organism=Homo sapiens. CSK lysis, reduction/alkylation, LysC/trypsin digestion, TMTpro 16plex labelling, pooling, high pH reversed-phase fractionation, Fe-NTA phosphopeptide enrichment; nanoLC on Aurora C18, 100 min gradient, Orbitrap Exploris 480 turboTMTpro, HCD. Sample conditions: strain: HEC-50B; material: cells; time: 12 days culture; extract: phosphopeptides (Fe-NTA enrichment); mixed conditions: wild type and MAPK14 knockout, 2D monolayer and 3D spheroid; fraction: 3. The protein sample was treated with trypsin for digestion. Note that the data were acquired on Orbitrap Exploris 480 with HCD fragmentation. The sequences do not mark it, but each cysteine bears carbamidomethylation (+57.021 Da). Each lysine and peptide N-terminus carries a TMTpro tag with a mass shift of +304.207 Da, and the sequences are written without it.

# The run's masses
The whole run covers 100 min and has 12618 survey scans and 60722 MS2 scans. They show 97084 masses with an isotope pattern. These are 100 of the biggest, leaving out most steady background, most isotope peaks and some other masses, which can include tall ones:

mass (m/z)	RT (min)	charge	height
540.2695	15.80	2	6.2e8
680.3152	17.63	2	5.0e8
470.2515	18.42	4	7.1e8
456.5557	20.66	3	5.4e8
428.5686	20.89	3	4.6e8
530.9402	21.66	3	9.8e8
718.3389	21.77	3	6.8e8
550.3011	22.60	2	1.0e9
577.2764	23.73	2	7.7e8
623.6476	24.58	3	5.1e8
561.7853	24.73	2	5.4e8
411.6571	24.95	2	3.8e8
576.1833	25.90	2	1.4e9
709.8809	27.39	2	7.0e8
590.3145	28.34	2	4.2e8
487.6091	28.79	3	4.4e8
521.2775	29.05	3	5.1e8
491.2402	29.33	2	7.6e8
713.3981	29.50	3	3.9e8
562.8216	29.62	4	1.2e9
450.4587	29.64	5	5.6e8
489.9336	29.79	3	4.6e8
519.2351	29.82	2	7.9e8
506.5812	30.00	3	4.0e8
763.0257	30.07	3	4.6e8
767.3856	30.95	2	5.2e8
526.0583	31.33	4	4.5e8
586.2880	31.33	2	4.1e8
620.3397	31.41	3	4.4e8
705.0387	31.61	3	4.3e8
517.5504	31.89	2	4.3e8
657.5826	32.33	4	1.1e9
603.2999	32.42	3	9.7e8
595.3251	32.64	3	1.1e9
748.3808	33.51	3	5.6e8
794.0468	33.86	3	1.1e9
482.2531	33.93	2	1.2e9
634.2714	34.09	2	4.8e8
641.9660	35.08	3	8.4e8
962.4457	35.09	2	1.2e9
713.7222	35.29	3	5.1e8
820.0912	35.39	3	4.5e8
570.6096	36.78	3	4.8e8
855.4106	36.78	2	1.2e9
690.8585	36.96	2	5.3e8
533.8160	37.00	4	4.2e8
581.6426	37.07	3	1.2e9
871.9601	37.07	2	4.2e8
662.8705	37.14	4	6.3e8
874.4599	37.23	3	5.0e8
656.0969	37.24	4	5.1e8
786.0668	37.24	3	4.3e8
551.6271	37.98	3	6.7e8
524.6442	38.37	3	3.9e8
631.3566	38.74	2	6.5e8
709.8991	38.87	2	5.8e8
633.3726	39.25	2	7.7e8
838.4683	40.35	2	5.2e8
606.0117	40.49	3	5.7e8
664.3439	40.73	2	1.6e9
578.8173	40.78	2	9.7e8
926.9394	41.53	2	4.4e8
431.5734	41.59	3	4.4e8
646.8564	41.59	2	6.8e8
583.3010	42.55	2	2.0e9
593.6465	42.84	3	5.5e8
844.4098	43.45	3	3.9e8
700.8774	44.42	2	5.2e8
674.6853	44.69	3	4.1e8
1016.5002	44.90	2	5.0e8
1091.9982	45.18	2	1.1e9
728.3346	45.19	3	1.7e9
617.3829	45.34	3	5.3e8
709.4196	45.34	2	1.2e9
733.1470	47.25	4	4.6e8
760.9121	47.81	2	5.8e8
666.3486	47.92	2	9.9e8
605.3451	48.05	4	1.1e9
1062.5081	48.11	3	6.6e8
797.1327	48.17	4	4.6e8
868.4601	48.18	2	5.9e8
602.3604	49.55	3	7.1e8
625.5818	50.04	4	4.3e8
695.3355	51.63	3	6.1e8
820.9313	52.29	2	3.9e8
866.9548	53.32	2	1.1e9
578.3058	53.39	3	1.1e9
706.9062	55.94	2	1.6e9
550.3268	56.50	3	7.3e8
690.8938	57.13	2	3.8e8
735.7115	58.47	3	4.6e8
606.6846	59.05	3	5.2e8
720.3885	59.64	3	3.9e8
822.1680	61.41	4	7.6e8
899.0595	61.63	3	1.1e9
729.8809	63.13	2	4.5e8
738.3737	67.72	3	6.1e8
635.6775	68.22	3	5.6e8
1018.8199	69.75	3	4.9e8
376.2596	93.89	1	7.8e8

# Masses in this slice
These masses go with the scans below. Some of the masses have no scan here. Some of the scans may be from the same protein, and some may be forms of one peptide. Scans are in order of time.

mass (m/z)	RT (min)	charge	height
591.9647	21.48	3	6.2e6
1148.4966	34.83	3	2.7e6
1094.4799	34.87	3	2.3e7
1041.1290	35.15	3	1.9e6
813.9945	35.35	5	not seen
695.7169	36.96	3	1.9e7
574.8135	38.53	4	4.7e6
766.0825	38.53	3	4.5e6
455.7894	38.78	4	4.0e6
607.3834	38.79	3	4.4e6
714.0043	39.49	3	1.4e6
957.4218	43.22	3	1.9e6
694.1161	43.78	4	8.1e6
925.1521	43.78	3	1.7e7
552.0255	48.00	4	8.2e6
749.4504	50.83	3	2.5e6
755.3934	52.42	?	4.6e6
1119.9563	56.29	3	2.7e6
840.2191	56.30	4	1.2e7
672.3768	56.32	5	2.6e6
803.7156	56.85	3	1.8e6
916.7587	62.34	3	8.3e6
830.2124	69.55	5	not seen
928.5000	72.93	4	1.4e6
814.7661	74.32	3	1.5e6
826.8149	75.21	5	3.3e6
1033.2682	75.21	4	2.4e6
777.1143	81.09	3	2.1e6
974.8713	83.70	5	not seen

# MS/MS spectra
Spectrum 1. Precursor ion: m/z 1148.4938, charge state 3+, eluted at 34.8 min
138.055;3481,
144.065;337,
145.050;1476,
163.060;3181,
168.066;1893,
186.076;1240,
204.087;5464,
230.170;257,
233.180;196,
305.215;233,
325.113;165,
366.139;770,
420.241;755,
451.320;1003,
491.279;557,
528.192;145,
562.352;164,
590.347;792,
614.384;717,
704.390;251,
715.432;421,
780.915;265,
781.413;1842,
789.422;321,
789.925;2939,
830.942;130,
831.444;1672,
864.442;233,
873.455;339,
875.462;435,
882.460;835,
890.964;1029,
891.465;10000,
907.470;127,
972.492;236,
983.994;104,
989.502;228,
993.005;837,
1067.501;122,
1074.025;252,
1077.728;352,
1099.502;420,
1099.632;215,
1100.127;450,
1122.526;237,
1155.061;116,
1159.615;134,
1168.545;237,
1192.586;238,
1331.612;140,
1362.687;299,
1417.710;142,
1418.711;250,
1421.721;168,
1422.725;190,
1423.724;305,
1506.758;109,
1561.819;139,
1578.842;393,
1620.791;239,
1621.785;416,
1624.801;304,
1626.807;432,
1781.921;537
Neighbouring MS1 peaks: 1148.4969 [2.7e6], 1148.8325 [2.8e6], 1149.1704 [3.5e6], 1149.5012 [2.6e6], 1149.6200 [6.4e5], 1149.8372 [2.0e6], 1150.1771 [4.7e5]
Ranking: {"DAVN[Glycan:HexNAc2Hex9]CTYK": "90%"}
Protein: Integrin beta-3 (ITGB3, P05106)
Assignments: y1 at 451.320 | y2 at 614.384 | y3 at 715.432 | y4 at 875.462 | y5 at 989.502 | y7 at 1159.615 | b1 at 420.241 | b2 at 491.279 | b3 at 590.347 | b4 at 704.390 | a3 at 562.352 | ox HexNAc fragment at 138.055 | ox HexNAc fragment at 144.065 | ox HexNAc-2H2O at 168.066 | ox HexNAc-H2O at 186.076 | ox HexNAc at 204.087 | ox HexHexNAc at 366.139 | ox Hex2HexNAc at 528.192 | Y0^2 at 789.925 | Y1^2 at 891.465 | Y2^2 at 993.005 | Y3^2 at 1074.025 | Y4^2 at 1155.061 | Y0 at 1578.842 | Y1 at 1781.921 | whole tag at 305.215

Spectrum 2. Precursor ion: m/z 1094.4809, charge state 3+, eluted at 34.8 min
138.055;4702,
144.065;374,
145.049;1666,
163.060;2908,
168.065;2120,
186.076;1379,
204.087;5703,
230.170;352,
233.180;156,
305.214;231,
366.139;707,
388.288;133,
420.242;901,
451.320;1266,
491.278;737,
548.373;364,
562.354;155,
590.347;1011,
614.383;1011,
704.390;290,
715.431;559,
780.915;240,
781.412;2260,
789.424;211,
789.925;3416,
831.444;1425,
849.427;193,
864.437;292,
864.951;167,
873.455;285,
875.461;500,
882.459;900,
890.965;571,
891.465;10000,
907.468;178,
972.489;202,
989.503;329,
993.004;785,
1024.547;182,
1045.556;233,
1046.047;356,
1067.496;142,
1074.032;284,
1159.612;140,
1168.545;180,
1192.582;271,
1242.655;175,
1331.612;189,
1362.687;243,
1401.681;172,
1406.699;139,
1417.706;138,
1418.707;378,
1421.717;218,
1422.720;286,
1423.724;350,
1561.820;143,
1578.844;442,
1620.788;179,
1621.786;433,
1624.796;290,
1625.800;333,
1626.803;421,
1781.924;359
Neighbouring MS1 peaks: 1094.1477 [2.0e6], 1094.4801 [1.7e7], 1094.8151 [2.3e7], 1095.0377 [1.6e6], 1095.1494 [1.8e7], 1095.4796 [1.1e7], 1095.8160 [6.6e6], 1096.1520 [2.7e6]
Ranking: {"DAVN[Glycan:HexNAc2Hex8]CTYK": "90%"}
Protein: Integrin beta-3 (ITGB3, P05106)
Assignments: y1 at 451.320 | y2 at 614.383 | y3 at 715.431 | y4 at 875.461 | y5 at 989.503 | y7 at 1159.612 | b1 at 420.242 | b2 at 491.278 | b3 at 590.347 | b4 at 704.390 | a3 at 562.354 | ox HexNAc fragment at 138.055 | ox HexNAc fragment at 144.065 | ox HexNAc-2H2O at 168.065 | ox HexNAc-H2O at 186.076 | ox HexNAc at 204.087 | ox HexHexNAc at 366.139 | Y0^2 at 789.925 | Y1^2 at 891.465 | Y2^2 at 993.004 | Y3^2 at 1074.032 | Y0 at 1578.844 | Y1 at 1781.924 | whole tag at 305.214

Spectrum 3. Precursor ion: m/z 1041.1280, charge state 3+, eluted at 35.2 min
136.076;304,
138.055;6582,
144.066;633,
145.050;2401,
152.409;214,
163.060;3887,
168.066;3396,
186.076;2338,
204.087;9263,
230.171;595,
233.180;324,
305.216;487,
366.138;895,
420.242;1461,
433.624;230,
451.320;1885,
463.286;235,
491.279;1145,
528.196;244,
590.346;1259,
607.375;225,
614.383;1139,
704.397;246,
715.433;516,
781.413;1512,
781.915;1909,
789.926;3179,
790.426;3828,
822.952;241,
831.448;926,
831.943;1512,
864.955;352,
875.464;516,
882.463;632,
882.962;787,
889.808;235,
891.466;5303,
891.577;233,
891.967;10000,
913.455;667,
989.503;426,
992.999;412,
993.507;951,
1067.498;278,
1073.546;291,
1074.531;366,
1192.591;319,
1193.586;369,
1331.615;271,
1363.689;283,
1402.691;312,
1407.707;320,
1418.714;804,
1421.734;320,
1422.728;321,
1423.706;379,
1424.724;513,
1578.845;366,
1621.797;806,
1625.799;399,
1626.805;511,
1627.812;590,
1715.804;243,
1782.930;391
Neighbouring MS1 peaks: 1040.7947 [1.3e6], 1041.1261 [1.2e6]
Ranking: {"DAVN[Glycan:HexNAc2Hex7]CTYK selected as M+2": "90%"}
Protein: Integrin beta-3 (ITGB3, P05106)
Assignments: y1 at 451.320 | y2 at 614.383 | y3 at 715.433 | y4 at 875.464 | y5 at 989.503 | b1 at 420.242 | b2 at 491.279 | b3 at 590.346 | b4 at 704.397 | a2 at 463.286 | ox HexNAc fragment at 138.055 | ox HexNAc fragment at 144.066 | ox HexNAc-2H2O at 168.066 | ox HexNAc-H2O at 186.076 | ox HexNAc at 204.087 | ox HexHexNAc at 366.138 | ox Hex2HexNAc at 528.196 | Y0^2 at 789.926 | Y1^2 at 891.466 | Y2^2 at 992.999 | Y0 at 1578.845 | imm Y at 136.076 | whole tag at 305.216 | Y0^2 13C at 790.426 | Y1^2 13C at 891.967 | Y2^2 13C at 993.507

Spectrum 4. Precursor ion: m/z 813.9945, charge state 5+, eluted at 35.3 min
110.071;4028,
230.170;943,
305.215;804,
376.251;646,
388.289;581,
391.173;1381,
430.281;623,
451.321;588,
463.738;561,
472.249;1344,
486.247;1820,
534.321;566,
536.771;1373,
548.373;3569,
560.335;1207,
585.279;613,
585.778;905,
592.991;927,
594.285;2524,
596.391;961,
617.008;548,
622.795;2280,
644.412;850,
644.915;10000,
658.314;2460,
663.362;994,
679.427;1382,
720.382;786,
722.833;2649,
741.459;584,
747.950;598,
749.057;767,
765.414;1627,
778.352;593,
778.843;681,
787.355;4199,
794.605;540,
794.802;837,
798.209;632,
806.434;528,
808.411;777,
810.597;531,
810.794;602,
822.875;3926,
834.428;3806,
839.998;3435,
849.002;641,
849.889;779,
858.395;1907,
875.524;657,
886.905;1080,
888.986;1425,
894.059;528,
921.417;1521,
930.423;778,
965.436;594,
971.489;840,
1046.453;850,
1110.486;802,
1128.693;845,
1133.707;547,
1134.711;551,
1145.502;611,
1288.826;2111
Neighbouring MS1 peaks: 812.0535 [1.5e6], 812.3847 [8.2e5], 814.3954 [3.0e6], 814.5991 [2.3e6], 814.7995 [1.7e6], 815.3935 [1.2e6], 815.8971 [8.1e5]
Ranking: {"AASEGNHTDGAEEAAGSCAQAPSHS[Phospho]PPNKPK": "98%"}
Protein: Ubiquitin carboxyl-terminal hydrolase BAP1 (BAP1, Q92560)
Assignments: y1 at 451.321 | y2 at 548.373 | y5^2 at 596.391 | y6 at 1288.826 | y6^2 at 644.915 | y6^3 at 430.281 | y10^2 at 888.986 | y10^3 at 592.991 | b1 at 376.251 | b3 at 534.321 | b4 at 663.362 | b5 at 720.382 | b6 at 834.428 | b7 at 971.489 | b7^2 at 486.247 | b8^2 at 536.771 | b9^2 at 594.285 | b10^2 at 622.795 | b11^2 at 658.314 | b12^2 at 722.833 | b13^2 at 787.355 | b14^2 at 822.875 | b15^2 at 858.395 | b16^2 at 886.905 | b17^2 at 930.423 | b21^2 at 1145.502 | y7-H3PO4^2 at 679.427 | y8-H3PO4^2 at 747.950 | y10-H3PO4^2 at 839.998 | y11-H3PO4^2 at 875.524 | b9-H2O^2 at 585.279 | b13-H2O^2 at 778.352 | b13-NH3^2 at 778.843 | b17-H2O^2 at 921.417 | a6 at 806.434 | p-NH3^5 at 810.597 | internal PPNK at 741.459 | imm H at 110.071 | whole tag at 305.215 | p-NH3^5 13C at 810.794

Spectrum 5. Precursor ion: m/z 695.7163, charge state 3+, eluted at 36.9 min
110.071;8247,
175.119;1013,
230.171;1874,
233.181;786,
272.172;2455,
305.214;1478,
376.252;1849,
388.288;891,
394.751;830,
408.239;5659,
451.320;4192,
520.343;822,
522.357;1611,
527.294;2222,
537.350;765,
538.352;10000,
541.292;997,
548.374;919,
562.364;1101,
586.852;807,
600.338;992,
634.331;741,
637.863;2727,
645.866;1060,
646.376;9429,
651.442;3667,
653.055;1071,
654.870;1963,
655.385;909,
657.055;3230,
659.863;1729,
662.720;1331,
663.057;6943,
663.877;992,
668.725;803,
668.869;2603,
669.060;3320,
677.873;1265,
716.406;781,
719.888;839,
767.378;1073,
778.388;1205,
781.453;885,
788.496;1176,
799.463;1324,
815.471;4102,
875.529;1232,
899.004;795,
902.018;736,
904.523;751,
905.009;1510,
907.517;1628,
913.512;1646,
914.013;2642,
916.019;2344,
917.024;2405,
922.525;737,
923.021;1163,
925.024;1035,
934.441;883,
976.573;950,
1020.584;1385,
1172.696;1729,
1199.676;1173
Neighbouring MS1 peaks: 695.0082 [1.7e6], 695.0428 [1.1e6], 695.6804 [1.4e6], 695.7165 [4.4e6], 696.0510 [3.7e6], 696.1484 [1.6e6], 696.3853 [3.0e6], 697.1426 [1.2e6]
Ranking: {"TRPSS[Phospho]PVTSHISK": "95%"}
Protein: Ubiquitin carboxyl-terminal hydrolase BAP1 (BAP1, Q92560)
Assignments: y1 at 451.320 | y2 at 538.352 | y3 at 651.442 | y4 at 788.496 | y4^2 at 394.751 | y5 at 875.529 | y6 at 976.573 | y8 at 1172.696 | y8^2 at 586.852 | b2 at 562.364 | y2-H2O at 520.343 | b5-H3PO4 at 815.471 | b5-H3PO4^2 at 408.239 | b9-H3PO4 at 1199.676 | b9-H3PO4^2 at 600.338 | b10-H3PO4^2 at 668.869 | p-H3PO4^3 at 663.057 | imm H at 110.071 | whole tag at 305.214

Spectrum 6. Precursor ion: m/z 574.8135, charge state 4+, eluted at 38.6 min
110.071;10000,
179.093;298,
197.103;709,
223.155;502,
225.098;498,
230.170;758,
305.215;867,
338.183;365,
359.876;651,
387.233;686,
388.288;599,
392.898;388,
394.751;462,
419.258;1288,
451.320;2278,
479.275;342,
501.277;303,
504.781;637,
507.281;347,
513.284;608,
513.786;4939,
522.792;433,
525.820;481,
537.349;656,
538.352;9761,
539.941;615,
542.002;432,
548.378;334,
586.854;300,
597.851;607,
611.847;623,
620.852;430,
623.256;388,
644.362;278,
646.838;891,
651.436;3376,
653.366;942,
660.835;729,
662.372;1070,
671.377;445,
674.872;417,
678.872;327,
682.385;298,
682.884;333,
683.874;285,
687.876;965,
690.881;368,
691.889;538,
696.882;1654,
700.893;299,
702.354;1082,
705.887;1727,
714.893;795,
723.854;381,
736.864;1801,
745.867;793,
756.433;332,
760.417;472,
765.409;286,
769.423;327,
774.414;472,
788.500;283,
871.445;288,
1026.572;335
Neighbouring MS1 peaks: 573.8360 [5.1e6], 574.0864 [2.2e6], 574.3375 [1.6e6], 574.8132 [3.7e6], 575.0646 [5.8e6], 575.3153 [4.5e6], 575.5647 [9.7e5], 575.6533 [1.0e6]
Against scan 5, this peptide measures about 211.10 Da heavier. Shared peaks include scan 5's y1, y2, y3, y4, y4^2 and y8^2.
Ranking: {"NPTRPSS[Phospho]PVTSHISK": "95%"}
Protein: Ubiquitin carboxyl-terminal hydrolase BAP1 (BAP1, Q92560)
Assignments: y1 at 451.320 | y2 at 538.352 | y3 at 651.436 | y4 at 788.500 | y4^2 at 394.751 | y8^2 at 586.854 | b1 at 419.258 | b4^2 at 387.233 | b6^2 at 479.275 | b9^2 at 660.835 | b4-NH3 at 756.433 | b7-H3PO4 at 1026.572 | b7-H3PO4^2 at 513.786 | b9-H3PO4^2 at 611.847 | b10-H3PO4^2 at 662.372 | b10-H2O^2 at 702.354 | b11-H3PO4^2 at 705.887 | b11-H2O^2 at 745.867 | b12-H3PO4^2 at 774.414 | internal SH-CO at 197.103 | internal SH at 225.098 | internal SHI at 338.183 | imm H at 110.071 | whole tag at 305.215

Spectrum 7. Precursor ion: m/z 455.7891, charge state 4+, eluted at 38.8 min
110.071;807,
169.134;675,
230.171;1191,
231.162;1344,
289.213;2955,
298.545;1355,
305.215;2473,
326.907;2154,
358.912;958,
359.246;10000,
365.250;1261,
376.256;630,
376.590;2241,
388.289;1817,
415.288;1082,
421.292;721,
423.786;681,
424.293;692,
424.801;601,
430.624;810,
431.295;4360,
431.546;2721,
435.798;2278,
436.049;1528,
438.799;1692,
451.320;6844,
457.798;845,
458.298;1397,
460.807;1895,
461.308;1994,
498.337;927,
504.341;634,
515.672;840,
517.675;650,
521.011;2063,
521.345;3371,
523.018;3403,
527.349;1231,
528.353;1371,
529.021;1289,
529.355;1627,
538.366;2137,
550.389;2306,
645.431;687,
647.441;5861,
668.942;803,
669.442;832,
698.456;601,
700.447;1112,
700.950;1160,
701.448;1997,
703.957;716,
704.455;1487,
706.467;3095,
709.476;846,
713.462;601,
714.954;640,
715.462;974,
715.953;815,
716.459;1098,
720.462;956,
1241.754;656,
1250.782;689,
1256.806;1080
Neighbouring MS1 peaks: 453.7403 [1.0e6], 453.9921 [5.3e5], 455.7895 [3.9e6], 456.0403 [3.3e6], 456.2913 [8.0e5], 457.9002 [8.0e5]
Ranking: {"RKIS[Phospho]PVK": "99%"}
Protein: Tyrosyl-DNA phosphodiesterase 1 (TDP1, Q9NUW8)
Assignments: y1 at 451.320 | y2 at 550.389 | y3 at 647.441 | b1^2 at 231.162 | b2^3 at 298.545 | y4-H3PO4 at 716.459 | b2-NH3^2 at 438.799 | b4-H3PO4^2 at 538.366 | p-H3PO4^4 at 431.295 | whole tag at 305.215 | p-H3PO4^4 13C at 431.546

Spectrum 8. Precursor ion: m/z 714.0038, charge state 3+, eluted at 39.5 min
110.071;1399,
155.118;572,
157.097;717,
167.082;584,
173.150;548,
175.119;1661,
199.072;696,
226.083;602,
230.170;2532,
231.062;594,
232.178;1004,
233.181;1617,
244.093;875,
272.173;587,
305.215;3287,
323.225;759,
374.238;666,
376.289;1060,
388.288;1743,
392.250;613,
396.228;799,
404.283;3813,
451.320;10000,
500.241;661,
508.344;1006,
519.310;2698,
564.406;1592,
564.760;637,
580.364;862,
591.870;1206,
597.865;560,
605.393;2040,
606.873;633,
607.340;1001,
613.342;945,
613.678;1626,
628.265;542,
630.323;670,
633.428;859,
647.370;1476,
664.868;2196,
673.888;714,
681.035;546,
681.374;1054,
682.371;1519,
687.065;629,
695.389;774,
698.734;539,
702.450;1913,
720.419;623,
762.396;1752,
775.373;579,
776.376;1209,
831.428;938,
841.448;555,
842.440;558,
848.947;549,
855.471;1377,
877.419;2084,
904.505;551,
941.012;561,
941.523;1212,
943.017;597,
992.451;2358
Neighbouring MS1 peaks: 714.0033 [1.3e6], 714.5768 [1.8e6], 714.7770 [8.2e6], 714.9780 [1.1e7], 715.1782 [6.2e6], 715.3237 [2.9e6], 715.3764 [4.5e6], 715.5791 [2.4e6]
Ranking: {"VDQDDDQDSSS[Phospho]LK": "60%", "VDQDDDQDS[Phospho]SSLK": "20%", "VDQDDDQDSS[Phospho]SLK": "20%"}
The peaks do not settle the modification site.
Protein: RING finger protein 214 (RNF214, Q8ND24)
Assignments, assuming the first: y1 at 451.320 | y2 at 564.406 | b1 at 404.283 | b2 at 519.310 | b3 at 647.370 | b4 at 762.396 | b5 at 877.419 | b6 at 992.451 | y3-H3PO4 at 633.428 | a1 at 376.289 | whole tag at 305.215

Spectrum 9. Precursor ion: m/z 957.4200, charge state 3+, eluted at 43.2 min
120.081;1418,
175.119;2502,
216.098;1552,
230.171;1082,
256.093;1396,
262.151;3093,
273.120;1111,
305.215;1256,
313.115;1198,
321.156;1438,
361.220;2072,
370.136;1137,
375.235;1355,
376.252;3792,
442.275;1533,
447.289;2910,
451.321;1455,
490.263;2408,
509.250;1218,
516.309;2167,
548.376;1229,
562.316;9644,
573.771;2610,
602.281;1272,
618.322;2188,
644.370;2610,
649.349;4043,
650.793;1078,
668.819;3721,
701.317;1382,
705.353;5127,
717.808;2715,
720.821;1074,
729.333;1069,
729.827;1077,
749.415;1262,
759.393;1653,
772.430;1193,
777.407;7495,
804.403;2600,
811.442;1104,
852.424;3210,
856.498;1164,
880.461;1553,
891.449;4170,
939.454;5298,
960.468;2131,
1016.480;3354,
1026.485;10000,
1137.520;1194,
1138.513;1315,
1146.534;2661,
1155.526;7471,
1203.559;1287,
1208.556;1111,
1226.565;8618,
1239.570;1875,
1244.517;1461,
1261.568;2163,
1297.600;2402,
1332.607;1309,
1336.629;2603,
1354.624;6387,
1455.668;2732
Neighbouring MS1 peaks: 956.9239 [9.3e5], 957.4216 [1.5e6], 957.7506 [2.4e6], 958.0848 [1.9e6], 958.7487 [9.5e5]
Ranking: {"AADSQNS[Phospho]GEGNTGAAESSFSQEVSR": "99%"}
Protein: Nucleoprotein TPR (TPR, P12270)
Assignments: y1 at 175.119 | y2 at 262.151 | y3 at 361.220 | y4 at 490.263 | y5 at 618.322 | y6 at 705.353 | y7 at 852.424 | y8 at 939.454 | y9 at 1026.485 | y10 at 1155.526 | y11 at 1226.565 | y12 at 1297.600 | y13 at 1354.624 | y14 at 1455.668 | b1 at 376.252 | b2 at 447.289 | b3 at 562.316 | b4 at 649.349 | b5 at 777.407 | b6 at 891.449 | b9 at 1244.517 | y10-H2O at 1137.520 | y11-H2O at 1208.556 | b5-H2O at 759.393 | b7-H3PO4 at 960.468 | b9-H3PO4 at 1146.534 | b10-H3PO4 at 1203.559 | a5 at 749.415 | internal SQ at 216.098 | internal GNT at 273.120 | imm F at 120.081 | whole tag at 305.215

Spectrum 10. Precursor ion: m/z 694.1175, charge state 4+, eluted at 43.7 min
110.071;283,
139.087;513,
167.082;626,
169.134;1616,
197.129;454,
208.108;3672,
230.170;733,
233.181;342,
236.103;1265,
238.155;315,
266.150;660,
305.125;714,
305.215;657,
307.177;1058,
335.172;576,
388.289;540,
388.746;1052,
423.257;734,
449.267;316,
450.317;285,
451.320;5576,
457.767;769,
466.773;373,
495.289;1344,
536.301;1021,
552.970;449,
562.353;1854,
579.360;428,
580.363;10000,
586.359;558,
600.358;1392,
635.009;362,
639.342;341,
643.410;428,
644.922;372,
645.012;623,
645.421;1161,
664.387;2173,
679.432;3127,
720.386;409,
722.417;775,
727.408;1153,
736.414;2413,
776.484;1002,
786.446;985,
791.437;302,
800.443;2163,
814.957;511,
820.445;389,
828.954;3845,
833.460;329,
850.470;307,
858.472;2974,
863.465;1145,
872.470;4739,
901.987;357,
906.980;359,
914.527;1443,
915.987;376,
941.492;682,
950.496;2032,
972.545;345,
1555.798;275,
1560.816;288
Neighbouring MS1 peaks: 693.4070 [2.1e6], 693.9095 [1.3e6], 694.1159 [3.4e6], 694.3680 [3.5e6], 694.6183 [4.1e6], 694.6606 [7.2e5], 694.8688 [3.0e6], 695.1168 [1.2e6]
Ranking: {"GSSPSIRPIQGSQGSSS[Phospho]PVEK": "98%"}
Protein: Ubiquitin carboxyl-terminal hydrolase BAP1 (BAP1, Q92560)
Assignments: y1 at 451.320 | y2 at 580.363 | y3 at 679.432 | y4 at 776.484 | y4^2 at 388.746 | b2 at 449.267 | b3 at 536.301 | b5 at 720.386 | b7^2 at 495.289 | b9^2 at 600.358 | b10^2 at 664.387 | b12^2 at 736.414 | b13^2 at 800.443 | b14^2 at 828.954 | b15^2 at 872.470 | b16^2 at 915.987 | y2-H2O at 562.353 | y5-H3PO4^2 at 423.257 | y6-H3PO4^2 at 466.773 | b7-NH3 at 972.545 | b12-H2O^2 at 727.408 | b13-H2O^2 at 791.437 | b14-NH3^2 at 820.445 | b15-H2O^2 at 863.465 | b16-H2O^2 at 906.980 | b17-H3PO4^2 at 950.496 | internal PV-CO at 169.134 | internal PV at 197.129 | whole tag at 305.215

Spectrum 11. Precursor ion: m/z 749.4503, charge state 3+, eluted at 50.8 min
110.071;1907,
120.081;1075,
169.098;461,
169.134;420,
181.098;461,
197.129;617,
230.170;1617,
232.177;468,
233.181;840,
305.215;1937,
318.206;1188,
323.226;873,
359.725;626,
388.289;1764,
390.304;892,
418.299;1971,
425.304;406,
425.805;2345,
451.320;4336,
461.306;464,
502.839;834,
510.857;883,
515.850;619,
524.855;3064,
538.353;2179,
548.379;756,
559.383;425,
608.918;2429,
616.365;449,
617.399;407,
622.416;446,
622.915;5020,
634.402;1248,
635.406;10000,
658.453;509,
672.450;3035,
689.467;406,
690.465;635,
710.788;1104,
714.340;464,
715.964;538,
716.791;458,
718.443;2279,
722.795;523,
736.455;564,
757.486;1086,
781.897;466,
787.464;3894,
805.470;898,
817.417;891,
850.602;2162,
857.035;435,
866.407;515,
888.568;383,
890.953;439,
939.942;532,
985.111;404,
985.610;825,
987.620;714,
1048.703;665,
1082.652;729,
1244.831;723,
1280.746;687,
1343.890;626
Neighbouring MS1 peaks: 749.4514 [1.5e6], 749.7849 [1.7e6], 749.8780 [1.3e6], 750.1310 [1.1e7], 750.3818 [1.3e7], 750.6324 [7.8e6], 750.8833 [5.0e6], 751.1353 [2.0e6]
Ranking: {"IKPTPVVST[Phospho]PSK": "90%", "IKPTPVVS[Phospho]TPSK": "10%"}
The peaks do not settle the modification site.
Protein: Nucleoprotein TPR (TPR, P12270)
Assignments, assuming the first: y1 at 451.320 | y2 at 538.353 | y3 at 635.406 | y3^2 at 318.206 | b1 at 418.299 | b2 at 850.602 | b2^2 at 425.805 | b4 at 1048.703 | b4^2 at 524.855 | b6 at 1244.831 | b6^2 at 622.915 | b7 at 1343.890 | b7^2 at 672.450 | b8^2 at 715.964 | y3-H2O at 617.399 | y4-H3PO4 at 718.443 | y4-H3PO4^2 at 359.725 | y5-H3PO4 at 805.470 | b4-H2O^2 at 515.850 | b9-H3PO4^2 at 757.486 | a1 at 390.304 | p-H3PO4^3 at 716.791 | internal PV-CO at 169.134 | internal PV at 197.129 | whole tag at 305.215

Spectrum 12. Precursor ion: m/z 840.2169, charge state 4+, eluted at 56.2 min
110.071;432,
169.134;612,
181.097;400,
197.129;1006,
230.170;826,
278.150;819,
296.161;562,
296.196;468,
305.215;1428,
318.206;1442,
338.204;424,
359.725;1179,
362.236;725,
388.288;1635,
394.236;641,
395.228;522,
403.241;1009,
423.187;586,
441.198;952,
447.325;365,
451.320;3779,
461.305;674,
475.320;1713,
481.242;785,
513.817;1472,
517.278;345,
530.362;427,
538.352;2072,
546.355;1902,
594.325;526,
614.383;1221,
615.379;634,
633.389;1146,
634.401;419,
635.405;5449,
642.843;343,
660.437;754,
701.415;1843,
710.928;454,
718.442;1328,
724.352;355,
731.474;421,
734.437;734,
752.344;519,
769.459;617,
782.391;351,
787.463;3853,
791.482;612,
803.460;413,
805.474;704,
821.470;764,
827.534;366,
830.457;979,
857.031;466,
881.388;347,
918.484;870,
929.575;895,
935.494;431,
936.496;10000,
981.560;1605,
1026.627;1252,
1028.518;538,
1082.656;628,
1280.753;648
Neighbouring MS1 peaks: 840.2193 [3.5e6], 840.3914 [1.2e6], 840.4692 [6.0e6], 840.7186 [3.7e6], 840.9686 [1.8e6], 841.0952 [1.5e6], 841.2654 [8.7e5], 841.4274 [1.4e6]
Relative to scan 11, this peptide measures about 1111.51 Da heavier. Recurring here: scan 11's y1, y2, y3 and y3^2. Moved by the same mass, divided by the ion's charge: that scan's b2^2 to 981.560 (b14^2 here).
Ranking: {"GIASTSDPPTANIKPTPVVST[Phospho]PSK": "98%"}
Protein: Nucleoprotein TPR (TPR, P12270)
Assignments: y1 at 451.320 | y2 at 538.352 | y3 at 635.405 | y3^2 at 318.206 | b1 at 362.236 | b2 at 475.320 | b3 at 546.355 | b4 at 633.389 | b5 at 734.437 | b6 at 821.470 | b7 at 936.496 | b14^2 at 981.560 | y4-H3PO4 at 718.442 | y4-H3PO4^2 at 359.725 | y5-H3PO4 at 805.474 | y5-H3PO4^2 at 403.241 | b4-H2O at 615.379 | b6-H2O at 803.460 | b7-H2O at 918.484 | a2 at 447.325 | internal PV-CO at 169.134 | internal PV at 197.129 | internal PPT-H2O at 278.150 | internal PPT at 296.161 | internal PVV at 296.196 | internal PTPV at 395.228 | internal PPTAN at 481.242 | internal KP at 530.362 | internal PPTANI at 594.325 | internal NIK at 660.437 | internal ANIK at 731.474 | internal PTANIK at 929.575 | whole tag at 305.215

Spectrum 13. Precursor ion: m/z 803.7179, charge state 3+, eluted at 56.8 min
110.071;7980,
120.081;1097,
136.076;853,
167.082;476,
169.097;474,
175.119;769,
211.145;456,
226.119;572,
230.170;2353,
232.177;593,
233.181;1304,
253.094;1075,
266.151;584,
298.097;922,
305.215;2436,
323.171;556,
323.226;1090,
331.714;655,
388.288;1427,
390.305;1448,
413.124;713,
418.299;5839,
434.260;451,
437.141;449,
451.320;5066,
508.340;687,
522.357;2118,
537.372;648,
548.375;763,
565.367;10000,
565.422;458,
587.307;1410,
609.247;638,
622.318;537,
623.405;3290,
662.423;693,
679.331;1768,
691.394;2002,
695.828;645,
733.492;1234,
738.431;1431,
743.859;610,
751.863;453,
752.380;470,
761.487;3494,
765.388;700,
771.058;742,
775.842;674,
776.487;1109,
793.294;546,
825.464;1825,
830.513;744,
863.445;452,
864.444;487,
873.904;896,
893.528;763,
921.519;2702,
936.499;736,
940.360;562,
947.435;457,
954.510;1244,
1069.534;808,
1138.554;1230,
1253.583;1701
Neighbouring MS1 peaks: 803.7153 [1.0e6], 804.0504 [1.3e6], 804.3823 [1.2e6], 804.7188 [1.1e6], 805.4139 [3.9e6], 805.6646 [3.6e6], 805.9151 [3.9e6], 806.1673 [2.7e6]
Ranking: {"LFPVCHDS[Phospho]DESDTAK": "99%"}
Protein: DNA (cytosine-5)-methyltransferase 3A (DNMT3A, Q9Y6K1)
Assignments: y1 at 451.320 | y2 at 522.357 | y3 at 623.405 | y4 at 738.431 | y5 at 825.464 | y6 at 954.510 | y7 at 1069.534 | b1 at 418.299 | b2 at 565.367 | b3 at 662.423 | b4 at 761.487 | b5 at 921.519 | b7^2 at 587.307 | y6-H2O at 936.499 | y8-H3PO4 at 1138.554 | y9-H3PO4 at 1253.583 | y10-H3PO4^2 at 695.828 | y11-H3PO4^2 at 775.842 | y13-H3PO4^2 at 873.904 | y14-H3PO4^2 at 947.435 | b9-H3PO4^2 at 679.331 | b10-H3PO4^2 at 743.859 | a1 at 390.305 | a2 at 537.372 | a4 at 733.492 | a5 at 893.528 | p-H3PO4^3 at 771.058 | internal HD at 253.094 | internal CH at 298.097 | internal CHD at 413.124 | internal PVCHD at 609.247 | imm H at 110.071 | imm F at 120.081 | whole tag at 305.215

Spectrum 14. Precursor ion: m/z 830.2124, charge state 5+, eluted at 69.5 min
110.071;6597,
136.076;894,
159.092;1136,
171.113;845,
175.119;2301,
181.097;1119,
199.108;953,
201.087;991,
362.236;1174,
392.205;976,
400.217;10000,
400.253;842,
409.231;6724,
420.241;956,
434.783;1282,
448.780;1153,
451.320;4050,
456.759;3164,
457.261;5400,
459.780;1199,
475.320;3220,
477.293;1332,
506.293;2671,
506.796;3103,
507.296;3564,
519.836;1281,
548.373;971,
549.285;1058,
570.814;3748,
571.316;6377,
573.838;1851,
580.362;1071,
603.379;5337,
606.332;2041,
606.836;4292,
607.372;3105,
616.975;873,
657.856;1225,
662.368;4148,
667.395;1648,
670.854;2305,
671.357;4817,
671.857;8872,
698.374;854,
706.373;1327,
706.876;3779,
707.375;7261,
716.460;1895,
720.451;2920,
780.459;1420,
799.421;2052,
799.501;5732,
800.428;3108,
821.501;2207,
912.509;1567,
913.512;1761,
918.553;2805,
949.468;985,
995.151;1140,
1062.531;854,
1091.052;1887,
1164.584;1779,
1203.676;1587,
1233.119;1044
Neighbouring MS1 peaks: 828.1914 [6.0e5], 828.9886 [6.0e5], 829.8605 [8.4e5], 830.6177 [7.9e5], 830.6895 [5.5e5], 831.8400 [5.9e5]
Ranking: {"GLQLT[Phospho]PGIGGM[Oxidation]QQHFFDDEDRTVPSTPTLVVPHR selected as M+1": "35%", "GLQLT[Phospho]PGIGGM[Oxidation]Q[Deamidated]QHFFDDEDRTVPSTPTLVVPHR": "25%", "GLQLT[Phospho]PGIGGM[Oxidation]QQ[Deamidated]HFFDDEDRTVPSTPTLVVPHR": "25%"}
Either deamidation, or the instrument picked a heavier isotope.
Protein: Nucleoprotein TPR (TPR, P12270)
Assignments, assuming the first: y1 at 175.119 | y3 at 409.231 | y5 at 607.372 | y6 at 720.451 | y7 at 821.501 | y8 at 918.553 | y8^2 at 459.780 | y11 at 1203.676 | y14^2 at 780.459 | y19^2 at 1091.052 | y20^2 at 1164.584 | y21^2 at 1233.119 | b1 at 362.236 | b2 at 475.320 | b3 at 603.379 | b4 at 716.460 | y3-NH3 at 392.205 | b5-H3PO4 at 799.501 | imm H at 110.071

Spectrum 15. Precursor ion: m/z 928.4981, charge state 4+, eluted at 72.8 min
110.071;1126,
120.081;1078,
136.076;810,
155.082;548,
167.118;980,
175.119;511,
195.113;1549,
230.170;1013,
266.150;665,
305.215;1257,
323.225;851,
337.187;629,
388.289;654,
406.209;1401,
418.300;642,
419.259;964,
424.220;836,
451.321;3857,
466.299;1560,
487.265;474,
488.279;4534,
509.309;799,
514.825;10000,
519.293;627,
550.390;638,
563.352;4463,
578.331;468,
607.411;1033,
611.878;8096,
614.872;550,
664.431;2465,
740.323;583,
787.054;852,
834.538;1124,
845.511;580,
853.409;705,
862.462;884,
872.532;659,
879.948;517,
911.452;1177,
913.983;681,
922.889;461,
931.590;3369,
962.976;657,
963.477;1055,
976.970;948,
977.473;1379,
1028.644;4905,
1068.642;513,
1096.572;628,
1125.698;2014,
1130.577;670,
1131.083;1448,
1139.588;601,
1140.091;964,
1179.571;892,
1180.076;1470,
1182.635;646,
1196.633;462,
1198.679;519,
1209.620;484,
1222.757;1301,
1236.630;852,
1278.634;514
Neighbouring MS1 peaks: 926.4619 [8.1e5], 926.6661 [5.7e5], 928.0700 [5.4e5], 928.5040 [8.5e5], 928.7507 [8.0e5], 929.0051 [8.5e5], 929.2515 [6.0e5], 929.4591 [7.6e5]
Ranking: {"NS[Phospho]PGLGSLVSPHGPHMPPAASIPPPPGLGGVK": "99%"}
Protein: RING finger protein 214 (RNF214, Q8ND24)
Assignments: y1 at 451.321 | y2 at 550.390 | y3 at 607.411 | y4 at 664.431 | y6 at 834.538 | y7 at 931.590 | y7^2 at 466.299 | y8 at 1028.644 | y8^2 at 514.825 | y9 at 1125.698 | y9^2 at 563.352 | y10 at 1222.757 | y10^2 at 611.878 | b1 at 419.259 | b4 at 740.323 | b5 at 853.409 | b9 at 1209.620 | b15^2 at 911.452 | b16^2 at 976.970 | b2-H3PO4 at 488.279 | b10-H3PO4 at 1198.679 | b10-H2O at 1278.634 | b15-H3PO4^2 at 862.462 | b21-H3PO4^2 at 1139.588 | b21-H2O^2 at 1179.571 | b21-NH3^2 at 1180.076 | internal PG at 155.082 | internal PP-CO at 167.118 | internal PP at 195.113 | internal PPA at 266.150 | internal PPAA at 337.187 | internal PPAAS at 424.220 | internal PPPGLG at 519.293 | imm H at 110.071 | whole tag at 305.215 | b16^2 13C at 977.473 | b21-H3PO4^2 13C at 1140.091

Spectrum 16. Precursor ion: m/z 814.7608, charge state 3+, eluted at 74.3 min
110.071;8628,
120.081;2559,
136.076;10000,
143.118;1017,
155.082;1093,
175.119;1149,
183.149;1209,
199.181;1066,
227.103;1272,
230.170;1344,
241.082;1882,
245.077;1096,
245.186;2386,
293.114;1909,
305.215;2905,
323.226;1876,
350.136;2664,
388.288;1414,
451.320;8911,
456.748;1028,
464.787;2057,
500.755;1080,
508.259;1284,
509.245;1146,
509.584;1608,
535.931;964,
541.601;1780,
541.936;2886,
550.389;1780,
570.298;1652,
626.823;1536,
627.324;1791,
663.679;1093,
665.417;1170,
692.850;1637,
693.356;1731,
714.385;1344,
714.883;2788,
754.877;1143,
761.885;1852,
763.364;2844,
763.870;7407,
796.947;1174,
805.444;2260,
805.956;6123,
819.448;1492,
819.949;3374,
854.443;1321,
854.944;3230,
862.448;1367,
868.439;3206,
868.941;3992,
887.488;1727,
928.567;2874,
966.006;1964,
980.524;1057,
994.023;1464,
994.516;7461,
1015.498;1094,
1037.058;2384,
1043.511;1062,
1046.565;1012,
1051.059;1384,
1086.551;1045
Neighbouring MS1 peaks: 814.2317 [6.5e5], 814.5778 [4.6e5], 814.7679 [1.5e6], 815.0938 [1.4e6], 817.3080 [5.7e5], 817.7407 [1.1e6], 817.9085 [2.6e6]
Ranking: {"LRRES[Phospho]PESEGPIYEGLIL": "90%"}
Protein: Vacuolar protein sorting-associated protein 35 (VPS35, Q96QK1)
Assignments: y2 at 245.186 | b7^2 at 626.823 | b10^2 at 763.364 | b12^2 at 868.439 | b5-H3PO4 at 928.567 | b5-H3PO4^2 at 464.787 | b10-H3PO4^2 at 714.385 | b12-H3PO4^2 at 819.448 | b15-H3PO4^2 at 994.023 | imm Y at 136.076 | whole tag at 305.215 | b7^2 13C at 627.324 | b12^2 13C at 868.941

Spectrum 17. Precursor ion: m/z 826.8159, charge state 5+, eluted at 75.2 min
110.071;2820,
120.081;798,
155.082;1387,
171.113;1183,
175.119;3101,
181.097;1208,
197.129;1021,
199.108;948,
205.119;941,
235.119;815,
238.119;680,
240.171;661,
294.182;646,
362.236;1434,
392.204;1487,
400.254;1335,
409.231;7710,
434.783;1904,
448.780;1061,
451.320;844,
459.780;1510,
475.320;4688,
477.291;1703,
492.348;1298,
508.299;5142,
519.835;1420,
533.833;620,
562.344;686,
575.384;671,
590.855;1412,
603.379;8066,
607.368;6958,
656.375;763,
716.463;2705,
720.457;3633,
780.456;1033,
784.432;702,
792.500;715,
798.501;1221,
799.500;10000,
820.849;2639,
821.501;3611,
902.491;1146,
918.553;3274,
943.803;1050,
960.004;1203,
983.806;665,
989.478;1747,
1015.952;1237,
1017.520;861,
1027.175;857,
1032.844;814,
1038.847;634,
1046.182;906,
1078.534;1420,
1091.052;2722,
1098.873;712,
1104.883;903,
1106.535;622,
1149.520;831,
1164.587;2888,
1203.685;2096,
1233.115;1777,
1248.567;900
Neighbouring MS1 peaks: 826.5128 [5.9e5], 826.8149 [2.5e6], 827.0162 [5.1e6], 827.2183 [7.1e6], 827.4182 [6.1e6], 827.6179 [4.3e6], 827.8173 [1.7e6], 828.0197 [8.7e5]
Ranking: {"GLQLT[Phospho]PGIGGMQQHFFDDEDRTVPSTPTLVVPHR": "99%"}
Protein: Nucleoprotein TPR (TPR, P12270)
Assignments: y1 at 175.119 | y3 at 409.231 | y3^2 at 205.119 | y4 at 508.299 | y5 at 607.368 | y6 at 720.457 | y7 at 821.501 | y8 at 918.553 | y8^2 at 459.780 | y11 at 1203.685 | y14^2 at 780.456 | y16^2 at 902.491 | y17^2 at 960.004 | y18^2 at 1017.520 | y19^2 at 1091.052 | y20^2 at 1164.587 | y21^2 at 1233.115 | y26^3 at 989.478 | y27^3 at 1027.175 | y28^3 at 1046.182 | y29^3 at 1078.534 | b1 at 362.236 | b2 at 475.320 | b3 at 603.379 | b4 at 716.463 | b17^2 at 1106.535 | y3-NH3 at 392.204 | b5-H3PO4 at 799.500 | a3 at 575.384 | internal PG at 155.082 | internal GI at 171.113 | internal TP-H2O at 181.097 | internal VP at 197.129 | internal TP at 199.108 | internal PH at 235.119 | imm H at 110.071 | imm F at 120.081

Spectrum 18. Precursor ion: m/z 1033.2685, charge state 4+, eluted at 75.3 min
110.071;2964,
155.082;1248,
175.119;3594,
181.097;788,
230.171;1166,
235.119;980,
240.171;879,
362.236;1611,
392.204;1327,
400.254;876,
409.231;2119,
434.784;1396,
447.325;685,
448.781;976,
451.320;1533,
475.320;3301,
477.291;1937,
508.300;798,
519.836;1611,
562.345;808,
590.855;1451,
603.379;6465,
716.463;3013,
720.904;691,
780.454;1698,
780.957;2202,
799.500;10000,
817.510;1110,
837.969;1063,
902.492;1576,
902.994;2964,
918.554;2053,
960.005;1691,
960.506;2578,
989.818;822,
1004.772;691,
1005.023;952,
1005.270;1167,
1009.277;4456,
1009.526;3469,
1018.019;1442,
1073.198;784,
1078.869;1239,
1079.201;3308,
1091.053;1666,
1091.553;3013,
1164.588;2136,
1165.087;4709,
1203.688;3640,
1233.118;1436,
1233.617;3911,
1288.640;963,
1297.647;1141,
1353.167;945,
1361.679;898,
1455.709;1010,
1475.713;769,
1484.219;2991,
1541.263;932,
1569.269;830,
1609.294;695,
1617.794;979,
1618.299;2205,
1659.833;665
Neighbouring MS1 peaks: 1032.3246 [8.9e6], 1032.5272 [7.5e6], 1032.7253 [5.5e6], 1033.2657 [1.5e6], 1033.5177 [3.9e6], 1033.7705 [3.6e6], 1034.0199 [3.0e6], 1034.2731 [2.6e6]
The same neutral mass as scan 17, in a different charge state and at about the same time. The peaks in common include that scan's y8, y11, y14^2, y16^2, y17^2, y19^2, y20^2 and y21^2.
Ranking: {"GLQLT[Phospho]PGIGGMQQHFFDDEDRTVPSTPTLVVPHR": "99%"}
Protein: Nucleoprotein TPR (TPR, P12270)
Assignments: y1 at 175.119 | y3 at 409.231 | y4 at 508.300 | y8 at 918.554 | y11 at 1203.688 | y14^2 at 780.454 | y15^2 at 837.969 | y16^2 at 902.492 | y17^2 at 960.005 | y19^2 at 1091.053 | y20^2 at 1164.588 | y21^2 at 1233.118 | b1 at 362.236 | b2 at 475.320 | b3 at 603.379 | b4 at 716.463 | y3-NH3 at 392.204 | y22-NH3^2 at 1288.640 | b5-H3PO4 at 799.500 | a2 at 447.325 | internal PG at 155.082 | internal PH at 235.119 | imm H at 110.071 | y14^2 13C at 780.957 | y16^2 13C at 902.994 | y17^2 13C at 960.506 | y19^2 13C at 1091.553 | y20^2 13C at 1165.087 | y21^2 13C at 1233.617

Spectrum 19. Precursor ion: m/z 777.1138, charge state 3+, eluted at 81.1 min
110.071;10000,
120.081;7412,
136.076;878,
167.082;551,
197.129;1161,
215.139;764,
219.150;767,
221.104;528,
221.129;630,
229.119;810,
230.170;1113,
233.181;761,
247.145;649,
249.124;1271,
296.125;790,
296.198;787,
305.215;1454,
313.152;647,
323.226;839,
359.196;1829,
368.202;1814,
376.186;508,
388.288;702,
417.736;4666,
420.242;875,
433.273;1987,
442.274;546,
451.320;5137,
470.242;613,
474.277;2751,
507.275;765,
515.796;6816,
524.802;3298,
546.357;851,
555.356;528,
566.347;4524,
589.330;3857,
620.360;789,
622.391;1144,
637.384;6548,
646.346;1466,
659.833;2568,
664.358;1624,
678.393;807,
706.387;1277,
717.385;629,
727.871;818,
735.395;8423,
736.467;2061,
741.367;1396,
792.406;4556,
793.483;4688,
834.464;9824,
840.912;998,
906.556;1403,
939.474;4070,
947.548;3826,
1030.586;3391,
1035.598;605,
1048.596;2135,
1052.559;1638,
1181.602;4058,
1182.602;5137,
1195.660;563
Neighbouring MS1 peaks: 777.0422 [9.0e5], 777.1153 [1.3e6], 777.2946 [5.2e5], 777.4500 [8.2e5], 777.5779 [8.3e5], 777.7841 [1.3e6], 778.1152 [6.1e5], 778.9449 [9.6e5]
Ranking: {"QSGSAVITFVEIGVADK": "99%"}
Protein: N-myc-interactor (NMI, Q13287)
Assignments: y1 at 451.320 | y2 at 566.347 | y3 at 637.384 | y6 at 906.556 | y7 at 1035.598 | b1 at 433.273 | b4 at 664.358 | b5 at 735.395 | b6 at 834.464 | b7 at 947.548 | b8 at 1048.596 | b9 at 1195.660 | y3-NH3 at 620.360 | b4-H2O at 646.346 | b5-H2O at 717.385 | b8-H2O at 1030.586 | internal IT-H2O at 197.129 | internal IT at 215.139 | internal FV-CO at 219.150 | internal TF-CO at 221.129 | internal VE at 229.119 | internal FV at 247.145 | internal TF at 249.124 | internal FVE at 376.186 | imm F at 120.081 | whole tag at 305.215

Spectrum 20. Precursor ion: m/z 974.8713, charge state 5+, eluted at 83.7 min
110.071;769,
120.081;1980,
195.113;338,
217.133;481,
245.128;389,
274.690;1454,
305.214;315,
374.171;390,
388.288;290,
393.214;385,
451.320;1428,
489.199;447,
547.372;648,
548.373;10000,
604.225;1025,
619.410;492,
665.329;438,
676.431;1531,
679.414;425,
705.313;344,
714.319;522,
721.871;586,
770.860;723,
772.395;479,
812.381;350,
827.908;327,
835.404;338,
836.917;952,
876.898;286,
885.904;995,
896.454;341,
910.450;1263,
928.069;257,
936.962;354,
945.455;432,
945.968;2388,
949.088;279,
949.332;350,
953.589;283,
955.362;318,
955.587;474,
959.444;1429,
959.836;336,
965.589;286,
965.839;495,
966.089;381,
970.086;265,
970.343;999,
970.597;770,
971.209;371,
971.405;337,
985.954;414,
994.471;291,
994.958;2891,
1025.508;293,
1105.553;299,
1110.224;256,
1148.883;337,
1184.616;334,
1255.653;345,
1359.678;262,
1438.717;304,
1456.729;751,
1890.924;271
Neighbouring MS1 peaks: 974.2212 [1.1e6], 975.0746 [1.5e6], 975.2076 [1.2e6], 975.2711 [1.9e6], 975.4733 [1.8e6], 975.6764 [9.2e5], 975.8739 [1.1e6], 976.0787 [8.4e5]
Ranking: {"SNTQGPAYS[Phospho]HLTEFAPPPTPMVDHLVASNPFEDDFGAPK": "45%", "SNT[Phospho]QGPAYSHLTEFAPPPTPMVDHLVASNPFEDDFGAPK": "25%", "S[Phospho]NTQGPAYSHLTEFAPPPTPMVDHLVASNPFEDDFGAPK": "15%"}
The peaks do not settle the modification site.
Protein: Pygopus homolog 2 (PYGO2, Q9BRQ0)
Assignments, assuming the first: y1 at 451.320 | y2 at 548.373 | y2^2 at 274.690 | y3 at 619.410 | y4 at 676.431 | b10^2 at 714.319 | b11^2 at 770.860 | b13^2 at 885.904 | b14^2 at 959.444 | b15^2 at 994.958 | b29^3 at 1148.883 | b8-H2O at 1105.553 | b10-H2O^2 at 705.313 | b11-H3PO4^2 at 721.871 | b12-H3PO4^2 at 772.395 | b12-H2O^2 at 812.381 | b13-H3PO4^2 at 836.917 | b13-H2O^2 at 876.898 | b14-H3PO4^2 at 910.450 | b15-H3PO4 at 1890.924 | b15-H3PO4^2 at 945.968 | b15-H2O^2 at 985.954 | internal PP at 195.113 | internal PF-CO at 217.133 | internal PF at 245.128 | internal PFE at 374.171 | internal PPPT at 393.214 | internal PFED at 489.199 | internal PFEDD at 604.225 | imm H at 110.071 | imm F at 120.081 | whole tag at 305.214

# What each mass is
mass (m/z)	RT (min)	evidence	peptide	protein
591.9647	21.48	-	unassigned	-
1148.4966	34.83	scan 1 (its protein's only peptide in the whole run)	DAVN[Glycan:HexNAc2Hex9]CTYK	ITGB3 (rests on one peptide)
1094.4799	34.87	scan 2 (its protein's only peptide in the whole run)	DAVN[Glycan:HexNAc2Hex8]CTYK	ITGB3 (rests on one peptide)
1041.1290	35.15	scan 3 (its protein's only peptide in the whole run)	DAVN[Glycan:HexNAc2Hex7]CTYK selected as M+2	ITGB3 (rests on one peptide)
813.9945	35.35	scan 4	AASEGNHTDGAEEAAGSCAQAPSHS[Phospho]PPNKPK	BAP1
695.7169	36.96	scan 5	TRPSS[Phospho]PVTSHISK	BAP1
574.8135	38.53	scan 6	NPTRPSS[Phospho]PVTSHISK	BAP1
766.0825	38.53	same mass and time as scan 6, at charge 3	NPTRPSS[Phospho]PVTSHISK	BAP1
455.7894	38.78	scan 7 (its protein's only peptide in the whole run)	RKIS[Phospho]PVK	TDP1 (rests on one peptide)
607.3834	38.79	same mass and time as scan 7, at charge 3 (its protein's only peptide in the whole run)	RKIS[Phospho]PVK	TDP1 (rests on one peptide)
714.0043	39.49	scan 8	VDQDDDQDSSS[Phospho]LK (site uncertain)	RNF214
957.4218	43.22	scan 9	AADSQNS[Phospho]GEGNTGAAESSFSQEVSR	TPR
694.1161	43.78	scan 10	GSSPSIRPIQGSQGSSS[Phospho]PVEK	BAP1
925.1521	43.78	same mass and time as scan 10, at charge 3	GSSPSIRPIQGSQGSSS[Phospho]PVEK	BAP1
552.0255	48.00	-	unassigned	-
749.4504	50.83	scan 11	IKPTPVVST[Phospho]PSK (site uncertain)	TPR
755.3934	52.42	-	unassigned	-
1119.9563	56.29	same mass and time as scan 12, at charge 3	GIASTSDPPTANIKPTPVVST[Phospho]PSK	TPR
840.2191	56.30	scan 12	GIASTSDPPTANIKPTPVVST[Phospho]PSK	TPR
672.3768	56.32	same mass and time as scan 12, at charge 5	GIASTSDPPTANIKPTPVVST[Phospho]PSK	TPR
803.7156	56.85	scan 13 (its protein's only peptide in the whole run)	LFPVCHDS[Phospho]DESDTAK	DNMT3A (rests on one peptide)
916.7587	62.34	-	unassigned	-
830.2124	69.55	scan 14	GLQLT[Phospho]PGIGGM[Oxidation]QQHFFDDEDRTVPSTPTLVVPHR selected as M+1 (uncertain)	TPR
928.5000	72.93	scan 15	NS[Phospho]PGLGSLVSPHGPHMPPAASIPPPPGLGGVK	RNF214
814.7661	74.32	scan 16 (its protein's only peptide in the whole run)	LRRES[Phospho]PESEGPIYEGLIL	VPS35 (rests on one peptide)
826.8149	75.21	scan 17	GLQLT[Phospho]PGIGGMQQHFFDDEDRTVPSTPTLVVPHR	TPR
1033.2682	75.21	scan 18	GLQLT[Phospho]PGIGGMQQHFFDDEDRTVPSTPTLVVPHR	TPR
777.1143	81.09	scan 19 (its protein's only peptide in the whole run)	QSGSAVITFVEIGVADK	NMI (rests on one peptide)
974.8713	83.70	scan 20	SNTQGPAYS[Phospho]HLTEFAPPPTPMVDHLVASNPFEDDFGAPK (site uncertain)	PYGO2

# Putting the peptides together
- Scans 4, 5, 6 and 10: 4 peptides of Ubiquitin carboxyl-terminal hydrolase BAP1 (BAP1, Q92560). These scans cover residues 303-333, 515-529 and 581-601 of its 729 residues.
- Scans 8 and 15: 2 peptides of RING finger protein 214 (RNF214, Q8ND24). These scans cover residues 186-198 and 510-541 of its 703 residues.
- Scans 9, 11, 12, 14, 17 and 18: 4 peptides of Nucleoprotein TPR (TPR, P12270). These scans cover residues 1657-1680, 2031-2055 and 2112-2145 of its 2363 residues.